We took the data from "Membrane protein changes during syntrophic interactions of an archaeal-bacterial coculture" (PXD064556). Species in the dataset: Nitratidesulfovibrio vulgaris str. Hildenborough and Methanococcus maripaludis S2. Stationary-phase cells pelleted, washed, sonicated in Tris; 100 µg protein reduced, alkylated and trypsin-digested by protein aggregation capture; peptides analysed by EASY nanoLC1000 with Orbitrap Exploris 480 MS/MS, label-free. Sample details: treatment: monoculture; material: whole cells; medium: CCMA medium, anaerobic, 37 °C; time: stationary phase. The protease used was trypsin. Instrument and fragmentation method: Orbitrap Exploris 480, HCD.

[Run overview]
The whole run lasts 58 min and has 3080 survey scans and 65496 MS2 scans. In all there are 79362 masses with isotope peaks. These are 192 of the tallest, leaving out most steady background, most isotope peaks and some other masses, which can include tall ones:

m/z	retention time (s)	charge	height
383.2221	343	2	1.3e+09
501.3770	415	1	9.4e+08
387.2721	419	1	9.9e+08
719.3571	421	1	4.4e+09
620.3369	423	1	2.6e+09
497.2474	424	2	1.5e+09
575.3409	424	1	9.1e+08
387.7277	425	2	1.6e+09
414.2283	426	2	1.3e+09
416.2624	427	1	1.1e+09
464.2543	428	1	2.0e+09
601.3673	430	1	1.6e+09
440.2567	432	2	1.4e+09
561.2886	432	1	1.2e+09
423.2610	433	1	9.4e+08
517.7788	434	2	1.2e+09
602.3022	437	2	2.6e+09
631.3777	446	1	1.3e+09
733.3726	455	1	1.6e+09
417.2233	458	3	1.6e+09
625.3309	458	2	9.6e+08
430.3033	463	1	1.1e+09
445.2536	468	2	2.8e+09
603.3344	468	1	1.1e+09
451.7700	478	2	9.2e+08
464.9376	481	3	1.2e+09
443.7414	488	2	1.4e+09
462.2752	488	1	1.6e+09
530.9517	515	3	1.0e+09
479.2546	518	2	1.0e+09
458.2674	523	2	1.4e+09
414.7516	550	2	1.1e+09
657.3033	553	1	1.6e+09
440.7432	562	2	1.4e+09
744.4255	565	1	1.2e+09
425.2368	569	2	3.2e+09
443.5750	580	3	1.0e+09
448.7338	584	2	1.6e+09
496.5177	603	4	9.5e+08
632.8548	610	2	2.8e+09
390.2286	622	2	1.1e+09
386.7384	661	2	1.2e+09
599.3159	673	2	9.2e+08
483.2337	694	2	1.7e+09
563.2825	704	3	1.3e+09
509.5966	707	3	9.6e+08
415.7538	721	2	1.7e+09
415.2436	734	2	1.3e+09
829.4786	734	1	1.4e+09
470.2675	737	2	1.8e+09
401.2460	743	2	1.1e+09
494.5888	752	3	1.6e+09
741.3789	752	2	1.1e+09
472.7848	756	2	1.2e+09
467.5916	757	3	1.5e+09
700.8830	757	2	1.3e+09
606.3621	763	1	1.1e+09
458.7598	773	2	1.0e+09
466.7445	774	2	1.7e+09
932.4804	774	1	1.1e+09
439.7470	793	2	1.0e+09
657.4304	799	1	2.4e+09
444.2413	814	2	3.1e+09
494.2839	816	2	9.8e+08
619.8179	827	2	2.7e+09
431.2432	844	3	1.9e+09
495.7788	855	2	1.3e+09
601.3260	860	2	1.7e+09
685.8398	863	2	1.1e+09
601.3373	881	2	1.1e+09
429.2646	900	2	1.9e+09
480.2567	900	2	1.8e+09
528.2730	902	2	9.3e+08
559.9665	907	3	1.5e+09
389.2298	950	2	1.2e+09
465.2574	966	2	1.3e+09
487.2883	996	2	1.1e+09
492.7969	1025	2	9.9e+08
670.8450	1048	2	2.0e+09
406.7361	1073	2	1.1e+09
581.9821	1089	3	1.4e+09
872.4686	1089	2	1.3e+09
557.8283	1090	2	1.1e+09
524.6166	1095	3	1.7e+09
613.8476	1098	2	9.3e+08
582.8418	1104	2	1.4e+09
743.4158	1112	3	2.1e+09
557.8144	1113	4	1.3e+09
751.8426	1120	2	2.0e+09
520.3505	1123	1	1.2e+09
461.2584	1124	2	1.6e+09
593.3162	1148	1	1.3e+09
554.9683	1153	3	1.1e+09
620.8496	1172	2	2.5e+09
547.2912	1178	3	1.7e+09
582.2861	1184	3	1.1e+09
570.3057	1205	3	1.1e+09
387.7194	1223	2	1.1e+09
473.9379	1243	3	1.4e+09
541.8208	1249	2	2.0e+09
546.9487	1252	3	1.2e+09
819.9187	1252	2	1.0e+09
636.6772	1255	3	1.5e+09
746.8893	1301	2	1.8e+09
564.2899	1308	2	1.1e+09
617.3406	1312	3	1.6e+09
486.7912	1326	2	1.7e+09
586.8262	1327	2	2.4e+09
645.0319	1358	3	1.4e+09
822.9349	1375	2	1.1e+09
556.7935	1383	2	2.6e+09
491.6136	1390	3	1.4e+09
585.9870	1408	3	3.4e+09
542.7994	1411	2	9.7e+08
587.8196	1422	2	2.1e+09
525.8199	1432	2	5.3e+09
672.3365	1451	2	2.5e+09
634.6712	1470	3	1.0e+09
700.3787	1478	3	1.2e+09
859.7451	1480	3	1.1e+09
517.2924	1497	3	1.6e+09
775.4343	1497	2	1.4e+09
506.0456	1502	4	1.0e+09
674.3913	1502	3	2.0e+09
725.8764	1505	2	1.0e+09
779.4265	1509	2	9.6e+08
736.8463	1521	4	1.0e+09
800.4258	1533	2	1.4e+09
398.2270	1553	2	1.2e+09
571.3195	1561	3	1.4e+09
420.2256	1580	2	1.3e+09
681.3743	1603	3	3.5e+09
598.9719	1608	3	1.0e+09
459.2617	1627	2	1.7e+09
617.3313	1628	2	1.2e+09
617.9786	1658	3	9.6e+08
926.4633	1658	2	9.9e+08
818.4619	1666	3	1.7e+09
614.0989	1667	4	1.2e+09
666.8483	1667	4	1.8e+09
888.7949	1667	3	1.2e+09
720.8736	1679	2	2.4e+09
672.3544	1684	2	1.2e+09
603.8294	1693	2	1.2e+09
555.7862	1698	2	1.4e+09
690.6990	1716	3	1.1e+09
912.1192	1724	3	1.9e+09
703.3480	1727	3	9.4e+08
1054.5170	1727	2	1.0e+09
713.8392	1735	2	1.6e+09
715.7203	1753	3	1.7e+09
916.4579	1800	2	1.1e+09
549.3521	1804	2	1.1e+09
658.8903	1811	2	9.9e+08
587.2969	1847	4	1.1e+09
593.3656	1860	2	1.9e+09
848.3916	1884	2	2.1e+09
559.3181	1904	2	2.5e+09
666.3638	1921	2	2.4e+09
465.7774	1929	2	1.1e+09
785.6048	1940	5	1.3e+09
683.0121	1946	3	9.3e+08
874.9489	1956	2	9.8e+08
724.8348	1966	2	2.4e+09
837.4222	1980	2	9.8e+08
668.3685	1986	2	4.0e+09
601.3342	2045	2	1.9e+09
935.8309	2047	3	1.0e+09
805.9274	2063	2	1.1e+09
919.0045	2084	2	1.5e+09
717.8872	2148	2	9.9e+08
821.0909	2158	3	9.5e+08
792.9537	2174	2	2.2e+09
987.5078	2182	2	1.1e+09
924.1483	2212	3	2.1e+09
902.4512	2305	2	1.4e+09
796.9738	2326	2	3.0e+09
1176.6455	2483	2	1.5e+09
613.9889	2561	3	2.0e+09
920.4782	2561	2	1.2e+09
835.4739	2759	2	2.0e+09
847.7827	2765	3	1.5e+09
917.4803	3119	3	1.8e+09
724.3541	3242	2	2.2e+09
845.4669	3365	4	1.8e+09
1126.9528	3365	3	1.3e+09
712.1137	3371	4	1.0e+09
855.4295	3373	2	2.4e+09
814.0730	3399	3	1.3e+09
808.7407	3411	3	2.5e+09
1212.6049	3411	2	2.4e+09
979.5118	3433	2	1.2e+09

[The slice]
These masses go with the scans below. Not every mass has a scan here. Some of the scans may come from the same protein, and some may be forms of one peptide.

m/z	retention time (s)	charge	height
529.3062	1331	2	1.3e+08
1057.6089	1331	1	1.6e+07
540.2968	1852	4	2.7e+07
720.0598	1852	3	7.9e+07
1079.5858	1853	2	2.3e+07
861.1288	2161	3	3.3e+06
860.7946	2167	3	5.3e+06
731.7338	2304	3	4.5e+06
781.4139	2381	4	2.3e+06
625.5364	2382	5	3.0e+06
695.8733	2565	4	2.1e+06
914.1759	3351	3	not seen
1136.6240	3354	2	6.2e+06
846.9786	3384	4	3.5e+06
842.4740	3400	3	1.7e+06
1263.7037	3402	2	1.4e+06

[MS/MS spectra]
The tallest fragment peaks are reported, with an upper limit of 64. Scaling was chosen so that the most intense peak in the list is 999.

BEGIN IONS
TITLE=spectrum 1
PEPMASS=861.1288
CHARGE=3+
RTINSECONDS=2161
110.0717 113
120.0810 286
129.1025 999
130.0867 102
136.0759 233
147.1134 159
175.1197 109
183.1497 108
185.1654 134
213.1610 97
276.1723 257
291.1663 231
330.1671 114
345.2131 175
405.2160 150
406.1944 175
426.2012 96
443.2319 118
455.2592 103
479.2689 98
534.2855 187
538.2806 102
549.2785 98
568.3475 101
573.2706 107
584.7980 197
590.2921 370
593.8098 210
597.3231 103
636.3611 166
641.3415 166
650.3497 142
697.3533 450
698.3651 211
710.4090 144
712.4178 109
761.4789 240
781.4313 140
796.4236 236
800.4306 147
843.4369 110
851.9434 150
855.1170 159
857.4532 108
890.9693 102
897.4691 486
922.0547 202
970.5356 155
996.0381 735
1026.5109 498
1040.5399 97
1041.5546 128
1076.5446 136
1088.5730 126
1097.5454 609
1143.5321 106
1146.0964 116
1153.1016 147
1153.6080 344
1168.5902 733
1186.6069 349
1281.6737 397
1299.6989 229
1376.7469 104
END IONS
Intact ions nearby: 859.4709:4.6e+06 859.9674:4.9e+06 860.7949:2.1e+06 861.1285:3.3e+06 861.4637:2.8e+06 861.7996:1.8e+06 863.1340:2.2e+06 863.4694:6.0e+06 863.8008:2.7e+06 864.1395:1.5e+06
Peptide call: FKEGQPIGISEILAAETVYKDSGK at M+1, 0.99
Source protein: Ribosome maturation protein SDO1 (MMP0250, Q6M0M0)
Assignments: 147.1134 -> y1, 291.1663 -> y3, 406.1944 -> y4, 534.2855 -> y5, 697.3533 -> y6, 796.4236 -> y7, 897.4691 -> y8, 1026.5109 -> y9, 1097.5454 -> y10, 549.2785 -> y10²⁺, 1168.5902 -> y11, 584.7980 -> y11²⁺, 1281.6737 -> y12, 641.3415 -> y12²⁺, 890.9693 -> y17²⁺, 996.0381 -> y19²⁺, 1088.5730 -> y21²⁺, 1153.1016 -> y22²⁺, 276.1723 -> b2, 405.2160 -> b3, 590.2921 -> b5, 800.4306 -> b7, 857.4532 -> b8, 970.5356 -> b9, 1186.6069 -> b11, 593.8098 -> b11²⁺, 1299.6989 -> b12, 650.3497 -> b12²⁺, 129.1025 -> y1-H2O, 130.0867 -> y1-NH3, 1376.7469 -> y13-H2O, 573.2706 -> b5-NH3, 1040.5399 -> b10-NH3, 855.1170 -> precursor-NH3³⁺, 330.1671 -> internal-ISE, 597.3231 -> internal-PIGISE, 120.0810 -> imm F, 136.0759 -> imm Y, 1153.6080 -> y22²⁺ isotope

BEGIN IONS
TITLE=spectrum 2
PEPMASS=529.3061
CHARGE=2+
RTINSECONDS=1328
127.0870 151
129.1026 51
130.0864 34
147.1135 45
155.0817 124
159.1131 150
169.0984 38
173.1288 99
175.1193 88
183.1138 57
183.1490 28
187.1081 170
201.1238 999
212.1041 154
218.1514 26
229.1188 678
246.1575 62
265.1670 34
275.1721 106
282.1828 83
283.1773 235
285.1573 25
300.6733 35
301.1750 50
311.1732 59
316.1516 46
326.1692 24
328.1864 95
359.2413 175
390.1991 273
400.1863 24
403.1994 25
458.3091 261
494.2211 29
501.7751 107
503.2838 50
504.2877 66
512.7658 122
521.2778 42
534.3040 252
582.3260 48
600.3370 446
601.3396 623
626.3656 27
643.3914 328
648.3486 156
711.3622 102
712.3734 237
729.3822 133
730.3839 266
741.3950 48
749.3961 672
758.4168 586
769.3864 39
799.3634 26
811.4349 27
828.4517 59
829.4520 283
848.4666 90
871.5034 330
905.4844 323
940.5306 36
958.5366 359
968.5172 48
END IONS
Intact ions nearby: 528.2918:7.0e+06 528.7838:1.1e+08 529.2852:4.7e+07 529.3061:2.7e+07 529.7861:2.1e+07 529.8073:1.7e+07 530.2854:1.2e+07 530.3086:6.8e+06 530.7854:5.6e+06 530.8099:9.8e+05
Peptide call: VSLDNAVIAR, 0.99
Source protein: Ribosome maturation protein SDO1 (MMP0250, Q6M0M0)
Assignments: 175.1193 -> y1, 246.1575 -> y2, 359.2413 -> y3, 458.3091 -> y4, 643.3914 -> y6, 758.4168 -> y7, 871.5034 -> y8, 958.5366 -> y9, 187.1081 -> b2, 626.3656 -> y6-NH3, 741.3950 -> y7-NH3, 940.5306 -> y9-H2O, 169.0984 -> b2-H2O, 282.1828 -> b3-H2O, 159.1131 -> a2, 285.1573 -> internal-NAV, 316.1516 -> internal-SLD, 400.1863 -> internal-DNAV

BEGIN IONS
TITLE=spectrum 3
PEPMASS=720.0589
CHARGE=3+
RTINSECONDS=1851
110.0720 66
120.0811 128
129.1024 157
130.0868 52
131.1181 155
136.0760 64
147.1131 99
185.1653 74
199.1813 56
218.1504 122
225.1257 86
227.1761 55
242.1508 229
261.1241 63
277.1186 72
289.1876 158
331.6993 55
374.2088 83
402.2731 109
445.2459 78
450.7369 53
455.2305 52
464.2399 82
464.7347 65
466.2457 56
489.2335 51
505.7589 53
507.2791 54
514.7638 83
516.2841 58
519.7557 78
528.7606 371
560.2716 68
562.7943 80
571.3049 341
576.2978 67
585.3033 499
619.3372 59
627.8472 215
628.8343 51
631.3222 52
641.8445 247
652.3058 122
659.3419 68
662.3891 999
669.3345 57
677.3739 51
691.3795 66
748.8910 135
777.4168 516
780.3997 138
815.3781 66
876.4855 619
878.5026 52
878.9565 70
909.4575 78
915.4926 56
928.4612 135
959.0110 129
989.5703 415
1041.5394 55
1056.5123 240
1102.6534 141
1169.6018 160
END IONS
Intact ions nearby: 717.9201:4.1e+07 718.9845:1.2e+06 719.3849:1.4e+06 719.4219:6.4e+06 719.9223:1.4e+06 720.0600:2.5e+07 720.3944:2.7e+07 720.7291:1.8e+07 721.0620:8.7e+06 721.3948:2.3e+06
Peptide call: LQSHGEKFEILVDPYLAAK, 0.99
Source protein: Ribosome maturation protein SDO1 (MMP0250, Q6M0M0)
Assignments: 147.1131 -> y1, 218.1504 -> y2, 289.1876 -> y3, 402.2731 -> y4, 662.3891 -> y6, 331.6993 -> y6²⁺, 777.4168 -> y7, 876.4855 -> y8, 989.5703 -> y9, 1102.6534 -> y10, 915.4926 -> y16²⁺, 959.0110 -> y17²⁺, 242.1508 -> b2, 466.2457 -> b4, 652.3058 -> b6, 780.3997 -> b7, 464.2399 -> b8²⁺, 1056.5123 -> b9, 528.7606 -> b9²⁺, 1169.6018 -> b10, 585.3033 -> b10²⁺, 641.8445 -> b11²⁺, 691.3795 -> b12²⁺, 748.8910 -> b13²⁺, 878.9565 -> b15²⁺, 129.1024 -> y1-H2O, 130.0868 -> y1-NH3, 225.1257 -> b2-NH3, 909.4575 -> b8-H2O, 455.2305 -> b8-H2O²⁺, 519.7557 -> b9-H2O²⁺, 576.2978 -> b10-H2O²⁺, 199.1813 -> internal-IL-CO, 227.1761 -> internal-IL, 261.1241 -> internal-PY, 277.1186 -> internal-FE, 374.2088 -> internal-PYL, 445.2459 -> internal-PYLA, 489.2335 -> internal-DPYL, 516.2841 -> internal-PYLAA, 110.0720 -> imm H, 120.0811 -> imm F, 136.0760 -> imm Y

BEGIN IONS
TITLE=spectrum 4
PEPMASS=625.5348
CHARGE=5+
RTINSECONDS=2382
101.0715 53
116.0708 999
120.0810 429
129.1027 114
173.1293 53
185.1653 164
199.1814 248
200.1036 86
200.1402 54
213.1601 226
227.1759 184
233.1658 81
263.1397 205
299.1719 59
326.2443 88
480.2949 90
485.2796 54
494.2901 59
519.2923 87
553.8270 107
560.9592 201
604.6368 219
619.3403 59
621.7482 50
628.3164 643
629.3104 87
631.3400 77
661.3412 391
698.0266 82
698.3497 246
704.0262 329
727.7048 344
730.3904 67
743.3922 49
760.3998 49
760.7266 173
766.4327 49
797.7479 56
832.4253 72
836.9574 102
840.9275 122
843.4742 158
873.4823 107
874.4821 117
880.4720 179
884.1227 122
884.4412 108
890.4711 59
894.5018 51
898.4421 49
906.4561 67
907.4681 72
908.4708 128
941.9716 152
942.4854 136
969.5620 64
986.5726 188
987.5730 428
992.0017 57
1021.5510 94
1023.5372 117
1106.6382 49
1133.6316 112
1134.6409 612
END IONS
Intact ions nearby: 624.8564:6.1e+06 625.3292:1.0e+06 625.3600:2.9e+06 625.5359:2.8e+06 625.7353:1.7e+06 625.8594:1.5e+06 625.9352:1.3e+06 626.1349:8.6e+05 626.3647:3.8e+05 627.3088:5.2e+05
Peptide call: VLIFGGGAQVAQVAMGAISEADRHNIRGER at M+1, 0.90
Source protein: ACT domain-containing protein (ehbQ, Q6M071)
Assignments: 519.2923 -> y8²⁺, 840.9275 -> y15²⁺, 560.9592 -> y15³⁺, 906.4561 -> y16²⁺, 604.6368 -> y16³⁺, 941.9716 -> y17²⁺, 628.3164 -> y17³⁺, 661.3412 -> y18³⁺, 704.0262 -> y19³⁺, 727.7048 -> y20³⁺, 760.7266 -> y21³⁺, 884.1227 -> y26³⁺, 213.1601 -> b2, 326.2443 -> b3, 843.4742 -> b9, 832.4253 -> y15-NH3²⁺, 185.1653 -> a2, 299.1719 -> internal-AQV, 101.0715 -> imm Q, 120.0810 -> imm F

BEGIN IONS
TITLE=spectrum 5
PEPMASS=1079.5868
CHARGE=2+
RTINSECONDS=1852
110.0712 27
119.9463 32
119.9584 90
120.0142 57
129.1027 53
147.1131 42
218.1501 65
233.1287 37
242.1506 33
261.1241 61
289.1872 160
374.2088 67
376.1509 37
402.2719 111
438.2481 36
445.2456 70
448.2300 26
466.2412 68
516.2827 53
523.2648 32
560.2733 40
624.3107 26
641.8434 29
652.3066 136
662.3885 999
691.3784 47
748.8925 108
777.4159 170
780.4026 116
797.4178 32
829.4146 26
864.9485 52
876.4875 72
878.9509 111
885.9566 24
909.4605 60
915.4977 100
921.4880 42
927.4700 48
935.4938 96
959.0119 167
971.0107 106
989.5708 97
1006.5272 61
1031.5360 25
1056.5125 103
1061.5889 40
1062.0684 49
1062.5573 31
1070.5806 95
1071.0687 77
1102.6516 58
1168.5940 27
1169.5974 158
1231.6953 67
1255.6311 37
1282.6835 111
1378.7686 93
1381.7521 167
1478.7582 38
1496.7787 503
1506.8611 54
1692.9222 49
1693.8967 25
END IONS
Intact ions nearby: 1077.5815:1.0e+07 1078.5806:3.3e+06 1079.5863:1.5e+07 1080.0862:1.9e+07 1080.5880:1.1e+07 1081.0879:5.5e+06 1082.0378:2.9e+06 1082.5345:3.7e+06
Same neutral mass as scan 3, in a different charge state and at about the same time. Recurring here: scan 3's y4, y6, y7, y8, y9, y10, y16²⁺ and y17²⁺.
Peptide call: LQSHGEKFEILVDPYLAAK, 0.99
Source protein: Ribosome maturation protein SDO1 (MMP0250, Q6M0M0)
Assignments: 147.1131 -> y1, 218.1501 -> y2, 289.1872 -> y3, 402.2719 -> y4, 662.3885 -> y6, 777.4159 -> y7, 876.4875 -> y8, 989.5708 -> y9, 1102.6516 -> y10, 1231.6953 -> y11, 1378.7686 -> y12, 1506.8611 -> y13, 1692.9222 -> y15, 915.4977 -> y16²⁺, 959.0119 -> y17²⁺, 242.1506 -> b2, 466.2412 -> b4, 523.2648 -> b5, 652.3066 -> b6, 780.4026 -> b7, 927.4700 -> b8, 1056.5125 -> b9, 1169.5974 -> b10, 1282.6835 -> b11, 641.8434 -> b11²⁺, 1381.7521 -> b12, 691.3784 -> b12²⁺, 1496.7787 -> b13, 748.8925 -> b13²⁺, 797.4178 -> b14²⁺, 878.9509 -> b15²⁺, 935.4938 -> b16²⁺, 971.0107 -> b17²⁺, 1006.5272 -> b18²⁺, 129.1027 -> y1-H2O, 448.2300 -> b4-H2O, 909.4605 -> b8-H2O, 1478.7582 -> b13-H2O, 438.2481 -> a4, 624.3107 -> a6, 1070.5806 -> precursor-H2O²⁺, 1071.0687 -> precursor-NH3²⁺, 233.1287 -> internal-PY-CO, 261.1241 -> internal-PY, 374.2088 -> internal-PYL, 376.1509 -> internal-DPY, 445.2456 -> internal-PYLA, 516.2827 -> internal-PYLAA, 110.0712 -> imm H

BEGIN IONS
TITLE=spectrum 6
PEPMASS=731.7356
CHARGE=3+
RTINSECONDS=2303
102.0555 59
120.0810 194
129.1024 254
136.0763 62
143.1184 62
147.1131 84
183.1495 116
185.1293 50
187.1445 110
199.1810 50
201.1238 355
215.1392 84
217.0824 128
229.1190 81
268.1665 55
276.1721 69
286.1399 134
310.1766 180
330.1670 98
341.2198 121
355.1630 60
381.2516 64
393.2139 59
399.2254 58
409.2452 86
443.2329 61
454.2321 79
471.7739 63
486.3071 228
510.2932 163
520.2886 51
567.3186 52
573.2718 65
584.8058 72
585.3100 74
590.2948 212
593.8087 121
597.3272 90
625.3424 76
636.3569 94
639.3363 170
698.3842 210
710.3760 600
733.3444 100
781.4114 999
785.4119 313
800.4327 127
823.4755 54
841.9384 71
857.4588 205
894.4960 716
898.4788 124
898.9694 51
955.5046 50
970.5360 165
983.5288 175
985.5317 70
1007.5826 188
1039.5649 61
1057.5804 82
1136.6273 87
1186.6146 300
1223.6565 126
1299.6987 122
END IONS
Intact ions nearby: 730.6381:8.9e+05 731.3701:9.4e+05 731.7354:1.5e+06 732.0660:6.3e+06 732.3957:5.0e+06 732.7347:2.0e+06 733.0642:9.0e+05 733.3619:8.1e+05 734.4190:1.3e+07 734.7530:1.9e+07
Peptide call: FKEGQPIGISEILAAETVYK, 0.99
Source protein: Ribosome maturation protein SDO1 (MMP0250, Q6M0M0)
Assignments: 147.1131 -> y1, 310.1766 -> y2, 409.2452 -> y3, 510.2932 -> y4, 639.3363 -> y5, 710.3760 -> y6, 781.4114 -> y7, 894.4960 -> y8, 1007.5826 -> y9, 1136.6273 -> y10, 1223.6565 -> y11, 276.1721 -> b2, 590.2948 -> b5, 800.4327 -> b7, 857.4588 -> b8, 970.5360 -> b9, 1057.5804 -> b10, 1186.6146 -> b11, 593.8087 -> b11²⁺, 1299.6987 -> b12, 129.1024 -> y1-H2O, 573.2718 -> b5-NH3, 1039.5649 -> b10-H2O, 520.2886 -> b10-H2O²⁺, 584.8058 -> b11-H2O²⁺, 698.3842 -> b13-NH3²⁺, 185.1293 -> internal-LA, 201.1238 -> internal-IS, 217.0824 -> internal-SE, 268.1665 -> internal-PIG, 330.1670 -> internal-ISE, 381.2516 -> internal-PIGI, 597.3272 -> internal-PIGISE, 102.0555 -> imm E, 120.0810 -> imm F, 136.0763 -> imm Y, 585.3100 -> b11-H2O²⁺ isotope
Likely co-fragmented peptide: DIGLIIHMSAGTSISPDPNKK/3 at m/z 732.06, with 229.1190 -> b2, 286.1399 -> b3, 399.2254 -> b4, 486.3071 -> y4, 985.5317 -> y9

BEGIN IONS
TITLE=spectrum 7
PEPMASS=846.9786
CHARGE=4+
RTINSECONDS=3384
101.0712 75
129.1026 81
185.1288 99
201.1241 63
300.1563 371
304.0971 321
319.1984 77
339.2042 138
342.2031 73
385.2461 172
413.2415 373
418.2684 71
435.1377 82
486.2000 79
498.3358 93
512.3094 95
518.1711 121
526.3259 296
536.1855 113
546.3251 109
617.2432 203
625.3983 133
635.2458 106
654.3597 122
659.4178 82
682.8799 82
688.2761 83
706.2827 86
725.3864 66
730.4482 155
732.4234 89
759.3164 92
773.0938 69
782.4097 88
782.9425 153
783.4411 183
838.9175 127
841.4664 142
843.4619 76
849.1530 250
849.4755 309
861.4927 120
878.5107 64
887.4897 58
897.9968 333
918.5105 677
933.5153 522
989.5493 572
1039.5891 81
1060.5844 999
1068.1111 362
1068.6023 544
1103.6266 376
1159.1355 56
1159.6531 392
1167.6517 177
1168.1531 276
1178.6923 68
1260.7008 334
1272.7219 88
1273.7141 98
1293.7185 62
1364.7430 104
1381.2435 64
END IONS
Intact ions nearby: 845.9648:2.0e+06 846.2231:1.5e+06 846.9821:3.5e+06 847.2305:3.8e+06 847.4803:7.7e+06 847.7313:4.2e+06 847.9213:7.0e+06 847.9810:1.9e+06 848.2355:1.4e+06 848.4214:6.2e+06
Peptide call: LADLIVTDPLQAGVIAVMTVADTAKFDITKVR, 0.99
Source protein: ACT domain-containing protein (ehbQ, Q6M071)
Assignments: 878.5107 -> y7, 1178.6923 -> y10, 1293.7185 -> y11, 1364.7430 -> y12, 682.8799 -> y12²⁺, 732.4234 -> y13²⁺, 782.9425 -> y14²⁺, 897.9968 -> y16²⁺, 933.5153 -> y17²⁺, 1039.5891 -> y19²⁺, 1068.1111 -> y20²⁺, 1103.6266 -> y21²⁺, 1167.6517 -> y22²⁺, 1272.7219 -> y24²⁺, 185.1288 -> b2, 300.1563 -> b3, 413.2415 -> b4, 526.3259 -> b5, 625.3983 -> b6, 841.4664 -> b8, 861.4927 -> y7-NH3, 1159.1355 -> y22-NH3²⁺, 385.2461 -> a4, 339.2042 -> internal-PLQ, 342.2031 -> internal-DLI, 101.0712 -> imm Q, 783.4411 -> y14²⁺ isotope, 1168.1531 -> y22²⁺ isotope

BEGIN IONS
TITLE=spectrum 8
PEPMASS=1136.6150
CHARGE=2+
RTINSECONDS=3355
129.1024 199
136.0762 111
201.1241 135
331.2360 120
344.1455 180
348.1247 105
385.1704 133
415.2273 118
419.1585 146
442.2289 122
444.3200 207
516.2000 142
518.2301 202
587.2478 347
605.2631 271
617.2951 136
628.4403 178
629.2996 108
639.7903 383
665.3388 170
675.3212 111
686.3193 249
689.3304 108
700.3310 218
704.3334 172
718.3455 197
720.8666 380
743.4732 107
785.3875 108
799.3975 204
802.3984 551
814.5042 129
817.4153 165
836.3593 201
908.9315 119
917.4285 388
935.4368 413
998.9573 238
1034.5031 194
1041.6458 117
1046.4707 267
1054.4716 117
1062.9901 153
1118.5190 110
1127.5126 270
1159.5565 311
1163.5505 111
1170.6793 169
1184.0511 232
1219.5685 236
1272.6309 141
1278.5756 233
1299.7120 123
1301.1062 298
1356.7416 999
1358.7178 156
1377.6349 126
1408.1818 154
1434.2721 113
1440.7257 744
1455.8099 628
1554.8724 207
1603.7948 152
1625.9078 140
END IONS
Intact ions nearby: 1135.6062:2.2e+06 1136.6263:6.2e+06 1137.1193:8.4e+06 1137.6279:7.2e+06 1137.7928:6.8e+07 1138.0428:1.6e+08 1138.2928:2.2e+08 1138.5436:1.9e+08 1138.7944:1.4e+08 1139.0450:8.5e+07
Peptide call: ISVDTMAVVGEENLADAILAIK, 0.99
Source protein: ACT domain-containing protein (ehbQ, Q6M071)
Assignments: 331.2360 -> y3, 444.3200 -> y4, 628.4403 -> y6, 743.4732 -> y7, 814.5042 -> y8, 1041.6458 -> y10, 1170.6793 -> y11, 1299.7120 -> y12, 1356.7416 -> y13, 1455.8099 -> y14, 1554.8724 -> y15, 1625.9078 -> y16, 201.1241 -> b2, 718.3455 -> b7, 817.4153 -> b8, 129.1024 -> y1-H2O, 629.2996 -> b6-H2O, 700.3310 -> b7-H2O, 799.3975 -> b8-H2O, 1440.7257 -> b14-H2O, 348.1247 -> internal-DTM, 419.1585 -> internal-DTMA

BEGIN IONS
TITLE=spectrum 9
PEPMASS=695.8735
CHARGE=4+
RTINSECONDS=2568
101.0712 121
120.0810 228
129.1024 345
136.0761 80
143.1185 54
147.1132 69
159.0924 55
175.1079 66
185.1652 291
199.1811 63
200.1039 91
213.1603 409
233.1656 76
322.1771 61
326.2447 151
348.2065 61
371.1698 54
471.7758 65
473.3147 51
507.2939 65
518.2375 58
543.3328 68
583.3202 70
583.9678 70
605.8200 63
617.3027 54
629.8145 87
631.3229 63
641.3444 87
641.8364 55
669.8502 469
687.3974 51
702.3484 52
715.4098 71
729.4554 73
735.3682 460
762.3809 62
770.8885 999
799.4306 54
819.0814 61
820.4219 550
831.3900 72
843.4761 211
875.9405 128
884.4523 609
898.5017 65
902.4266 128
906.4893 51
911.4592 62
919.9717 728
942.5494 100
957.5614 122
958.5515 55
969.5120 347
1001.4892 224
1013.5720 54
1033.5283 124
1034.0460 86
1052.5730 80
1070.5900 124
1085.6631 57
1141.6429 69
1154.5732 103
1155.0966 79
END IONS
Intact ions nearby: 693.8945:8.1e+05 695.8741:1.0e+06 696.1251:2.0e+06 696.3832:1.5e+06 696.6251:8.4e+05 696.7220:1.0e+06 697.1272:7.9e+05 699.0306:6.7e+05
Peptide call: VLIFGGGAQVAQVAMGAISEADRHNIR, 0.99
Source protein: ACT domain-containing protein (ehbQ, Q6M071)
Assignments: 348.2065 -> y5²⁺, 605.8200 -> y10²⁺, 641.3444 -> y11²⁺, 669.8502 -> y12²⁺, 735.3682 -> y13²⁺, 770.8885 -> y14²⁺, 820.4219 -> y15²⁺, 884.4523 -> y16²⁺, 919.9717 -> y17²⁺, 969.5120 -> y18²⁺, 1033.5283 -> y19²⁺, 1154.5732 -> y23²⁺, 819.0814 -> y24³⁺, 213.1603 -> b2, 326.2447 -> b3, 473.3147 -> b4, 715.4098 -> b8, 843.4761 -> b9, 942.5494 -> b10, 1013.5720 -> b11, 1141.6429 -> b12, 762.3809 -> y14-NH3²⁺, 875.9405 -> y16-NH3²⁺, 911.4592 -> y17-NH3²⁺, 185.1652 -> a2, 200.1039 -> internal-AQ, 101.0712 -> imm Q, 120.0810 -> imm F

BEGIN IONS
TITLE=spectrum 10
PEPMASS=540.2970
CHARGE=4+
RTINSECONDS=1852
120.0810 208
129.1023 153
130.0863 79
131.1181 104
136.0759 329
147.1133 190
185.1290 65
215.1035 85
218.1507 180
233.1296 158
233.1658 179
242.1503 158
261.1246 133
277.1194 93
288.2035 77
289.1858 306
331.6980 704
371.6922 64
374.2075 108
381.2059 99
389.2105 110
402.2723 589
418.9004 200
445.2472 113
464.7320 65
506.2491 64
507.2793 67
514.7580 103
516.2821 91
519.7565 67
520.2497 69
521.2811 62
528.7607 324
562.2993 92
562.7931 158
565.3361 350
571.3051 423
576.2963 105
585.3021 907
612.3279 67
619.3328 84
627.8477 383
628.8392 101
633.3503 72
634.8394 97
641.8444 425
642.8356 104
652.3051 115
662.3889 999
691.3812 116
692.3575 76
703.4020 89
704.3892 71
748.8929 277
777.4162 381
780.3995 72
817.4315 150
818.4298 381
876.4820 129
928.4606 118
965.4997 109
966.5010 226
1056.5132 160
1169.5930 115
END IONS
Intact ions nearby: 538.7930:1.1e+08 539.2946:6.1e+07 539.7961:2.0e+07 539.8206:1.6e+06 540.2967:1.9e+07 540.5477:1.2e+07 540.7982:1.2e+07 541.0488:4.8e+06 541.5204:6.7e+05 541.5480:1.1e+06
Same neutral mass as scan 5, at another charge and at about the same time. The peaks in common include scan 5's b13²⁺, y1, y2, y3, y4, y6, y7 and y8.
Peptide call: LQSHGEKFEILVDPYLAAK, 0.99
Source protein: Ribosome maturation protein SDO1 (MMP0250, Q6M0M0)
Assignments: 147.1133 -> y1, 218.1507 -> y2, 289.1858 -> y3, 402.2723 -> y4, 565.3361 -> y5, 662.3889 -> y6, 331.6980 -> y6²⁺, 777.4162 -> y7, 389.2105 -> y7²⁺, 876.4820 -> y8, 242.1503 -> b2, 652.3051 -> b6, 780.3995 -> b7, 1056.5132 -> b9, 528.7607 -> b9²⁺, 1169.5930 -> b10, 585.3021 -> b10²⁺, 641.8444 -> b11²⁺, 691.3812 -> b12²⁺, 748.8929 -> b13²⁺, 129.1023 -> y1-H2O, 130.0863 -> y1-NH3, 519.7565 -> b9-H2O²⁺, 520.2497 -> b9-NH3²⁺, 576.2963 -> b10-H2O²⁺, 185.1290 -> internal-LA, 215.1035 -> internal-VD, 233.1296 -> internal-PY-CO, 261.1246 -> internal-PY, 277.1194 -> internal-FE, 374.2075 -> internal-PYL, 445.2472 -> internal-PYLA, 516.2821 -> internal-PYLAA, 120.0810 -> imm F, 136.0759 -> imm Y

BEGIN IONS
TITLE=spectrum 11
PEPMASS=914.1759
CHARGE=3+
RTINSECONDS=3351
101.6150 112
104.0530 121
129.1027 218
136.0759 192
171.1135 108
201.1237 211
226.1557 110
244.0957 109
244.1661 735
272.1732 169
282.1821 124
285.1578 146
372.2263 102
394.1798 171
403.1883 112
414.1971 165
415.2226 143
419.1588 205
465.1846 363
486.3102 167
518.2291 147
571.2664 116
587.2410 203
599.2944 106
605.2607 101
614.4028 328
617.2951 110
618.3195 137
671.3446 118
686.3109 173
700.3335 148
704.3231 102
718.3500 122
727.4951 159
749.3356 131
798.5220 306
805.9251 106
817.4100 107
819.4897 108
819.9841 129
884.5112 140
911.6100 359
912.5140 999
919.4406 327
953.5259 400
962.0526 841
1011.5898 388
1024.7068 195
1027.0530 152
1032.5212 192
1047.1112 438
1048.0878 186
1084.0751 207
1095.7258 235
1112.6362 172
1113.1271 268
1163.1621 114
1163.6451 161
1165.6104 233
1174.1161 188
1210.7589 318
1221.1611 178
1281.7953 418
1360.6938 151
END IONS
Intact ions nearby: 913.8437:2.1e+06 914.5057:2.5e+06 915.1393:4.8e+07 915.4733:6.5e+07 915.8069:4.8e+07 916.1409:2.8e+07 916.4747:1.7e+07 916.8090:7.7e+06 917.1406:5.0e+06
Peptide call: ISVDTMAVVGEENLADAILAIKTLPR at M+1, 0.99
Source protein: ACT domain-containing protein (ehbQ, Q6M071)
Assignments: 272.1732 -> y2, 486.3102 -> y4, 614.4028 -> y5, 727.4951 -> y6, 798.5220 -> y7, 911.6100 -> y8, 1024.7068 -> y9, 1095.7258 -> y10, 1210.7589 -> y11, 1281.7953 -> y12, 819.4897 -> y15²⁺, 912.5140 -> y17²⁺, 962.0526 -> y18²⁺, 1011.5898 -> y19²⁺, 1047.1112 -> y20²⁺, 1112.6362 -> y21²⁺, 1163.1621 -> y22²⁺, 201.1237 -> b2, 415.2226 -> b4, 718.3500 -> b7, 817.4100 -> b8, 953.5259 -> y18-NH3²⁺, 282.1821 -> b3-H2O, 700.3335 -> b7-H2O, 171.1135 -> internal-AV, 244.0957 -> internal-EN, 403.1883 -> internal-SVDT, 104.0530 -> imm M, 819.9841 -> y15²⁺ isotope

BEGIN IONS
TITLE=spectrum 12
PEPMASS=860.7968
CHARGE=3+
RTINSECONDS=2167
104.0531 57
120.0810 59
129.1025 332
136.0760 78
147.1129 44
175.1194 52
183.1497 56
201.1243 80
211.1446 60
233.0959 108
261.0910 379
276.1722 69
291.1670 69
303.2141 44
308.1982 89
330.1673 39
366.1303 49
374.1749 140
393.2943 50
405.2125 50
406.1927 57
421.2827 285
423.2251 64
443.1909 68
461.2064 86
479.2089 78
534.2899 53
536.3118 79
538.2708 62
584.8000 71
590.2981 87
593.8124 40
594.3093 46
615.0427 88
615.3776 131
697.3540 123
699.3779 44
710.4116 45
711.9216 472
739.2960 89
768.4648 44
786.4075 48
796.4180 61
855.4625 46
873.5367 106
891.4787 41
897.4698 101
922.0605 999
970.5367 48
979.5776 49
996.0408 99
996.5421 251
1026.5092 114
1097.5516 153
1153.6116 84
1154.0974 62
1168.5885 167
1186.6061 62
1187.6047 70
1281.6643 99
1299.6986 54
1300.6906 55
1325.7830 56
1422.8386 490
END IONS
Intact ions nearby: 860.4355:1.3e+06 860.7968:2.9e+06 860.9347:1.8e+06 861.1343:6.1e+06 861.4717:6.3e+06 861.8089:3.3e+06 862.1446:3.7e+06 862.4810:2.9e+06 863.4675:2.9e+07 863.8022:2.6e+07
Relative to scan 6, the neutral mass is about 387.18 Da heavier. The peaks in common include scan 6's b2, b5, b9, b11, b11²⁺, b12 and y1. Moved by the same mass: scan 6's y2 to 697.3540 (y6 here), y3 to 796.4180 (y7 here), y4 to 897.4698 (y8 here), y5 to 1026.5092 (y9 here), y6 to 1097.5516 (y10 here).
Peptide call: FKEGQPIGISEILAAETVYKDSGK, 0.99
Source protein: Ribosome maturation protein SDO1 (MMP0250, Q6M0M0)
Assignments: 147.1129 -> y1, 291.1670 -> y3, 406.1927 -> y4, 534.2899 -> y5, 697.3540 -> y6, 796.4180 -> y7, 897.4698 -> y8, 1026.5092 -> y9, 1097.5516 -> y10, 1168.5885 -> y11, 584.8000 -> y11²⁺, 1281.6643 -> y12, 996.0408 -> y19²⁺, 276.1722 -> b2, 405.2125 -> b3, 590.2981 -> b5, 970.5367 -> b9, 1186.6061 -> b11, 593.8124 -> b11²⁺, 1299.6986 -> b12, 129.1025 -> y1-H2O, 330.1673 -> internal-ISE, 120.0810 -> imm F, 136.0760 -> imm Y, 594.3093 -> b11²⁺ isotope, 1187.6047 -> b11 isotope

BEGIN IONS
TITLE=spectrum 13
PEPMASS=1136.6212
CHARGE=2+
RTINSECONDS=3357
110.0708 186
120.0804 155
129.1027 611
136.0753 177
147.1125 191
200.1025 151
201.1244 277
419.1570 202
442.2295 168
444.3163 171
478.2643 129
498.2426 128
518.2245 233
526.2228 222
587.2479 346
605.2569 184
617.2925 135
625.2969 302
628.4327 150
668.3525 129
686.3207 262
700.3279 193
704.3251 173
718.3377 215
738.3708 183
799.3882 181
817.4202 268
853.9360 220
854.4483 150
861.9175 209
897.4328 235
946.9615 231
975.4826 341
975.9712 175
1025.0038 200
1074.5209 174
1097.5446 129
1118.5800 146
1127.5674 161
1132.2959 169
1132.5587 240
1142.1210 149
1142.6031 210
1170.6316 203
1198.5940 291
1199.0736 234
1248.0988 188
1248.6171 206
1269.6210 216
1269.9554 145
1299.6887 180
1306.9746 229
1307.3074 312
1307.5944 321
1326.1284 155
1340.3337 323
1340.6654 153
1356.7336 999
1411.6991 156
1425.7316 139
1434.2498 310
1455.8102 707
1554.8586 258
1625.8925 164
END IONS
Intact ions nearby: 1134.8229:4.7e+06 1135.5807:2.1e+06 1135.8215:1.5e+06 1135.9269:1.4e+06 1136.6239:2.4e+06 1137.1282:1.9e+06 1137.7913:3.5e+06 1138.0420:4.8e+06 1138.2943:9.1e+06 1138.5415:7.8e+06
The same precursor as scan 8 and at about the same time. The peaks in common include that scan's b7, b8, y4, y6, y13, y14, y15 and y16.
Peptide call: ISVDTMAVVGEENLADAILAIK, 0.90
Source protein: ACT domain-containing protein (ehbQ, Q6M071)
Assignments: 147.1125 -> y1, 444.3163 -> y4, 628.4327 -> y6, 1356.7336 -> y13, 1455.8102 -> y14, 1554.8586 -> y15, 1625.8925 -> y16, 201.1244 -> b2, 718.3377 -> b7, 817.4202 -> b8, 129.1027 -> y1-H2O, 700.3279 -> b7-H2O, 799.3882 -> b8-H2O, 419.1570 -> internal-DTMA

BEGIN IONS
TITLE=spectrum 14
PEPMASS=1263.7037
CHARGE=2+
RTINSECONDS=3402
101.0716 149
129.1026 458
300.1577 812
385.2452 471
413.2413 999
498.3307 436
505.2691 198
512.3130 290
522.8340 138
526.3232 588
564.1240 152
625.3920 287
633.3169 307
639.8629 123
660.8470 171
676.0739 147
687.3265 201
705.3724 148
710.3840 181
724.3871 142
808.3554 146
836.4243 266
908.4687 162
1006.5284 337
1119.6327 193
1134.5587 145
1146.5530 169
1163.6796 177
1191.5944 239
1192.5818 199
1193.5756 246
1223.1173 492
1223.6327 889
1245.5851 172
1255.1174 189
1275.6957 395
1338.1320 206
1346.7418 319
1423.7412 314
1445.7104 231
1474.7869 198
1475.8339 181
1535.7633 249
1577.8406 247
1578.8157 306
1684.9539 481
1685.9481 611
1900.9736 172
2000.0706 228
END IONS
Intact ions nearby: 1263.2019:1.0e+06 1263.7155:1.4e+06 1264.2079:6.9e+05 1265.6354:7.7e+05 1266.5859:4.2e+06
Peptide call: LADLIVTDPLQAGVIAVMTVADTAK at M+1, 0.60; else IADLIVTDPLQAGVIAVMTVADTAK at M+1, 0.35
Source protein: ACT domain-containing protein (ehbQ, Q6M071)
Assignments, assuming the first: 505.2691 -> y5, 705.3724 -> y7, 836.4243 -> y8, 1006.5284 -> y10, 1275.6957 -> y13, 1346.7418 -> y14, 1474.7869 -> y15, 1684.9539 -> y17, 1900.9736 -> y19, 2000.0706 -> y20, 300.1577 -> b3, 413.2413 -> b4, 526.3232 -> b5, 625.3920 -> b6, 129.1026 -> y1-H2O, 385.2452 -> a4, 498.3307 -> a5, 101.0716 -> imm Q, 1685.9481 -> y17 isotope

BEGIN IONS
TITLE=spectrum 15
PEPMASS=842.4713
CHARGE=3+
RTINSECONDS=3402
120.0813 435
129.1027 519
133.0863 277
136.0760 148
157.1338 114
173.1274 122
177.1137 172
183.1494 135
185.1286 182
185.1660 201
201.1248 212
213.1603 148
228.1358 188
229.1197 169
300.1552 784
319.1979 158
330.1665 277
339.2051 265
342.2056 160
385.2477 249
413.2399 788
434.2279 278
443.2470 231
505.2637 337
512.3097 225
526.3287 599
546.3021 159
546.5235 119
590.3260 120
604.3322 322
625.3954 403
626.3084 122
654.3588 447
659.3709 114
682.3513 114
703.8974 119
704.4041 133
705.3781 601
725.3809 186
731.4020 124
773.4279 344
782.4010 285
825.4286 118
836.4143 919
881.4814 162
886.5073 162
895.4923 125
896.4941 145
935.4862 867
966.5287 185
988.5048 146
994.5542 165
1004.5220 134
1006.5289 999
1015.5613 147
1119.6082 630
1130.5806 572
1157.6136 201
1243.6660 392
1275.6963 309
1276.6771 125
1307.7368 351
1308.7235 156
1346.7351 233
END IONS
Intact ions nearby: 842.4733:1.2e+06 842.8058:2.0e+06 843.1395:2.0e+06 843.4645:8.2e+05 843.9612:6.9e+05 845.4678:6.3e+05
Against scan 7, this peptide measures about 859.49 Da lighter. Shared peaks include scan 7's b2, b3, b4, b5 and b6. Moved by the same mass: that scan's y10 to 319.1979 (y3 here), y11 to 434.2279 (y4 here).
Peptide call: LADLIVTDPLQAGVIAVMTVADTAK, 0.65; else IADLIVTDPLQAGVIAVMTVADTAK, 0.35
Source protein: ACT domain-containing protein (ehbQ, Q6M071)
Assignments, assuming the first: 319.1979 -> y3, 434.2279 -> y4, 505.2637 -> y5, 604.3322 -> y6, 705.3781 -> y7, 836.4143 -> y8, 935.4862 -> y9, 1006.5289 -> y10, 1119.6082 -> y11, 1275.6963 -> y13, 1346.7351 -> y14, 185.1286 -> b2, 300.1552 -> b3, 413.2399 -> b4, 526.3287 -> b5, 625.3954 -> b6, 1307.7368 -> b13, 129.1027 -> y1-H2O, 201.1248 -> y2-NH3, 988.5048 -> y10-H2O, 157.1338 -> a2, 385.2477 -> a4, 185.1660 -> internal-IV-CO, 213.1603 -> internal-IV, 228.1358 -> internal-AGV, 229.1197 -> internal-DL, 339.2051 -> internal-PLQ, 342.2056 -> internal-DLI
Likely co-fragmented peptide: SLELIDELNINGTVR/2 at m/z 843.46, with 330.1665 -> b3, 443.2470 -> b4, 546.3021 -> y5, 773.4279 -> y7, 886.5073 -> y8, 1130.5806 -> y10, 1243.6660 -> y11

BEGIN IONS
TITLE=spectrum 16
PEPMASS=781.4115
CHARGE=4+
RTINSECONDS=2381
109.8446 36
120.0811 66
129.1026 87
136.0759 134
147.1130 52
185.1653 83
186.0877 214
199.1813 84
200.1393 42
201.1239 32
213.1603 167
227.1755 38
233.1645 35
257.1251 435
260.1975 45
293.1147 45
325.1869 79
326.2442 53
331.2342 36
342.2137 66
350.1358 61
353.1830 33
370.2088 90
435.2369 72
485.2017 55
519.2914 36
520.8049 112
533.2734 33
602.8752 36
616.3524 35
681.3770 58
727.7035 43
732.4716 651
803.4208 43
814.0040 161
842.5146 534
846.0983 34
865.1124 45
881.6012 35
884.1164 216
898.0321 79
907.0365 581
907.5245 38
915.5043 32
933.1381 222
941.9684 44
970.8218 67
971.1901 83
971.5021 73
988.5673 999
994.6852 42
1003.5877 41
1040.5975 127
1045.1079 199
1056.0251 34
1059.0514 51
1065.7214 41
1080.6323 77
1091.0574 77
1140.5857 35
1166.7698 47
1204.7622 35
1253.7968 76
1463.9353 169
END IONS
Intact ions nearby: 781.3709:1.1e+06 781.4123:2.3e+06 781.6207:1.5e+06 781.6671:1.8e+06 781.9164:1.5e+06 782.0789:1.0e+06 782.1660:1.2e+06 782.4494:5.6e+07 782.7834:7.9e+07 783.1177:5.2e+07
Compared with scan 9, the neutral mass is about 342.15 Da heavier. The peaks in common include scan 9's b2 and b3. Shifted by that mass, divided by the ion's charge: that scan's y5²⁺ to 519.2914 (y8²⁺ here), y14²⁺ to 941.9684 (y17²⁺ here), y17²⁺ to 1091.0574 (y20²⁺ here), y18²⁺ to 1140.5857 (y21²⁺ here), y24³⁺ to 933.1381 (y27³⁺ here).
Peptide call: VLIFGGGAQVAQVAMGAISEADRHNIRGER, 0.90
Source protein: ACT domain-containing protein (ehbQ, Q6M071)
Assignments: 519.2914 -> y8²⁺, 941.9684 -> y17²⁺, 1091.0574 -> y20²⁺, 727.7035 -> y20³⁺, 1140.5857 -> y21²⁺, 803.4208 -> y22³⁺, 846.0983 -> y24³⁺, 865.1124 -> y25³⁺, 884.1164 -> y26³⁺, 933.1381 -> y27³⁺, 970.8218 -> y28³⁺, 213.1603 -> b2, 326.2442 -> b3, 185.1653 -> a2, 120.0811 -> imm F

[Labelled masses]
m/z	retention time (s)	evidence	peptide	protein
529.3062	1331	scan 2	VSLDNAVIAR	Ribosome maturation protein SDO1 (Q6M0M0)
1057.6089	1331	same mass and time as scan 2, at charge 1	VSLDNAVIAR	Ribosome maturation protein SDO1 (Q6M0M0)
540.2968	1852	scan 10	LQSHGEKFEILVDPYLAAK	Ribosome maturation protein SDO1 (Q6M0M0)
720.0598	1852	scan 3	LQSHGEKFEILVDPYLAAK	Ribosome maturation protein SDO1 (Q6M0M0)
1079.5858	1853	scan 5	LQSHGEKFEILVDPYLAAK	Ribosome maturation protein SDO1 (Q6M0M0)
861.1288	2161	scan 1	FKEGQPIGISEILAAETVYKDSGK at M+1	Ribosome maturation protein SDO1 (Q6M0M0)
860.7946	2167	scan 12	FKEGQPIGISEILAAETVYKDSGK	Ribosome maturation protein SDO1 (Q6M0M0)
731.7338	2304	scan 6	FKEGQPIGISEILAAETVYK	Ribosome maturation protein SDO1 (Q6M0M0)
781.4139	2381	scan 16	VLIFGGGAQVAQVAMGAISEADRHNIRGER	ehbQ
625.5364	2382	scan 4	VLIFGGGAQVAQVAMGAISEADRHNIRGER at M+1	ehbQ
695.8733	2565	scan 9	VLIFGGGAQVAQVAMGAISEADRHNIR	ehbQ
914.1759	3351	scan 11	ISVDTMAVVGEENLADAILAIKTLPR at M+1	ehbQ
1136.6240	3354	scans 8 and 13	ISVDTMAVVGEENLADAILAIK	ehbQ
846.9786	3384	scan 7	LADLIVTDPLQAGVIAVMTVADTAKFDITKVR	ehbQ
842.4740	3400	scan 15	LADLIVTDPLQAGVIAVMTVADTAK (I or L uncertain)	ehbQ
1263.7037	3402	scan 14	LADLIVTDPLQAGVIAVMTVADTAK at M+1 (I or L uncertain)	ehbQ

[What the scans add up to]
- Scans 1, 2, 3, 5, 6, 10 and 12: 4 peptides of Ribosome maturation protein SDO1 (MMP0250, Q6M0M0). These scans cover residues 2-54 of its 234 residues.
- Scans 4, 7, 8, 9, 11, 13, 14, 15 and 16: 6 peptides of ACT domain-containing protein (ehbQ, Q6M071). These scans cover residues 85-140 and 182-213 of its 217 residues.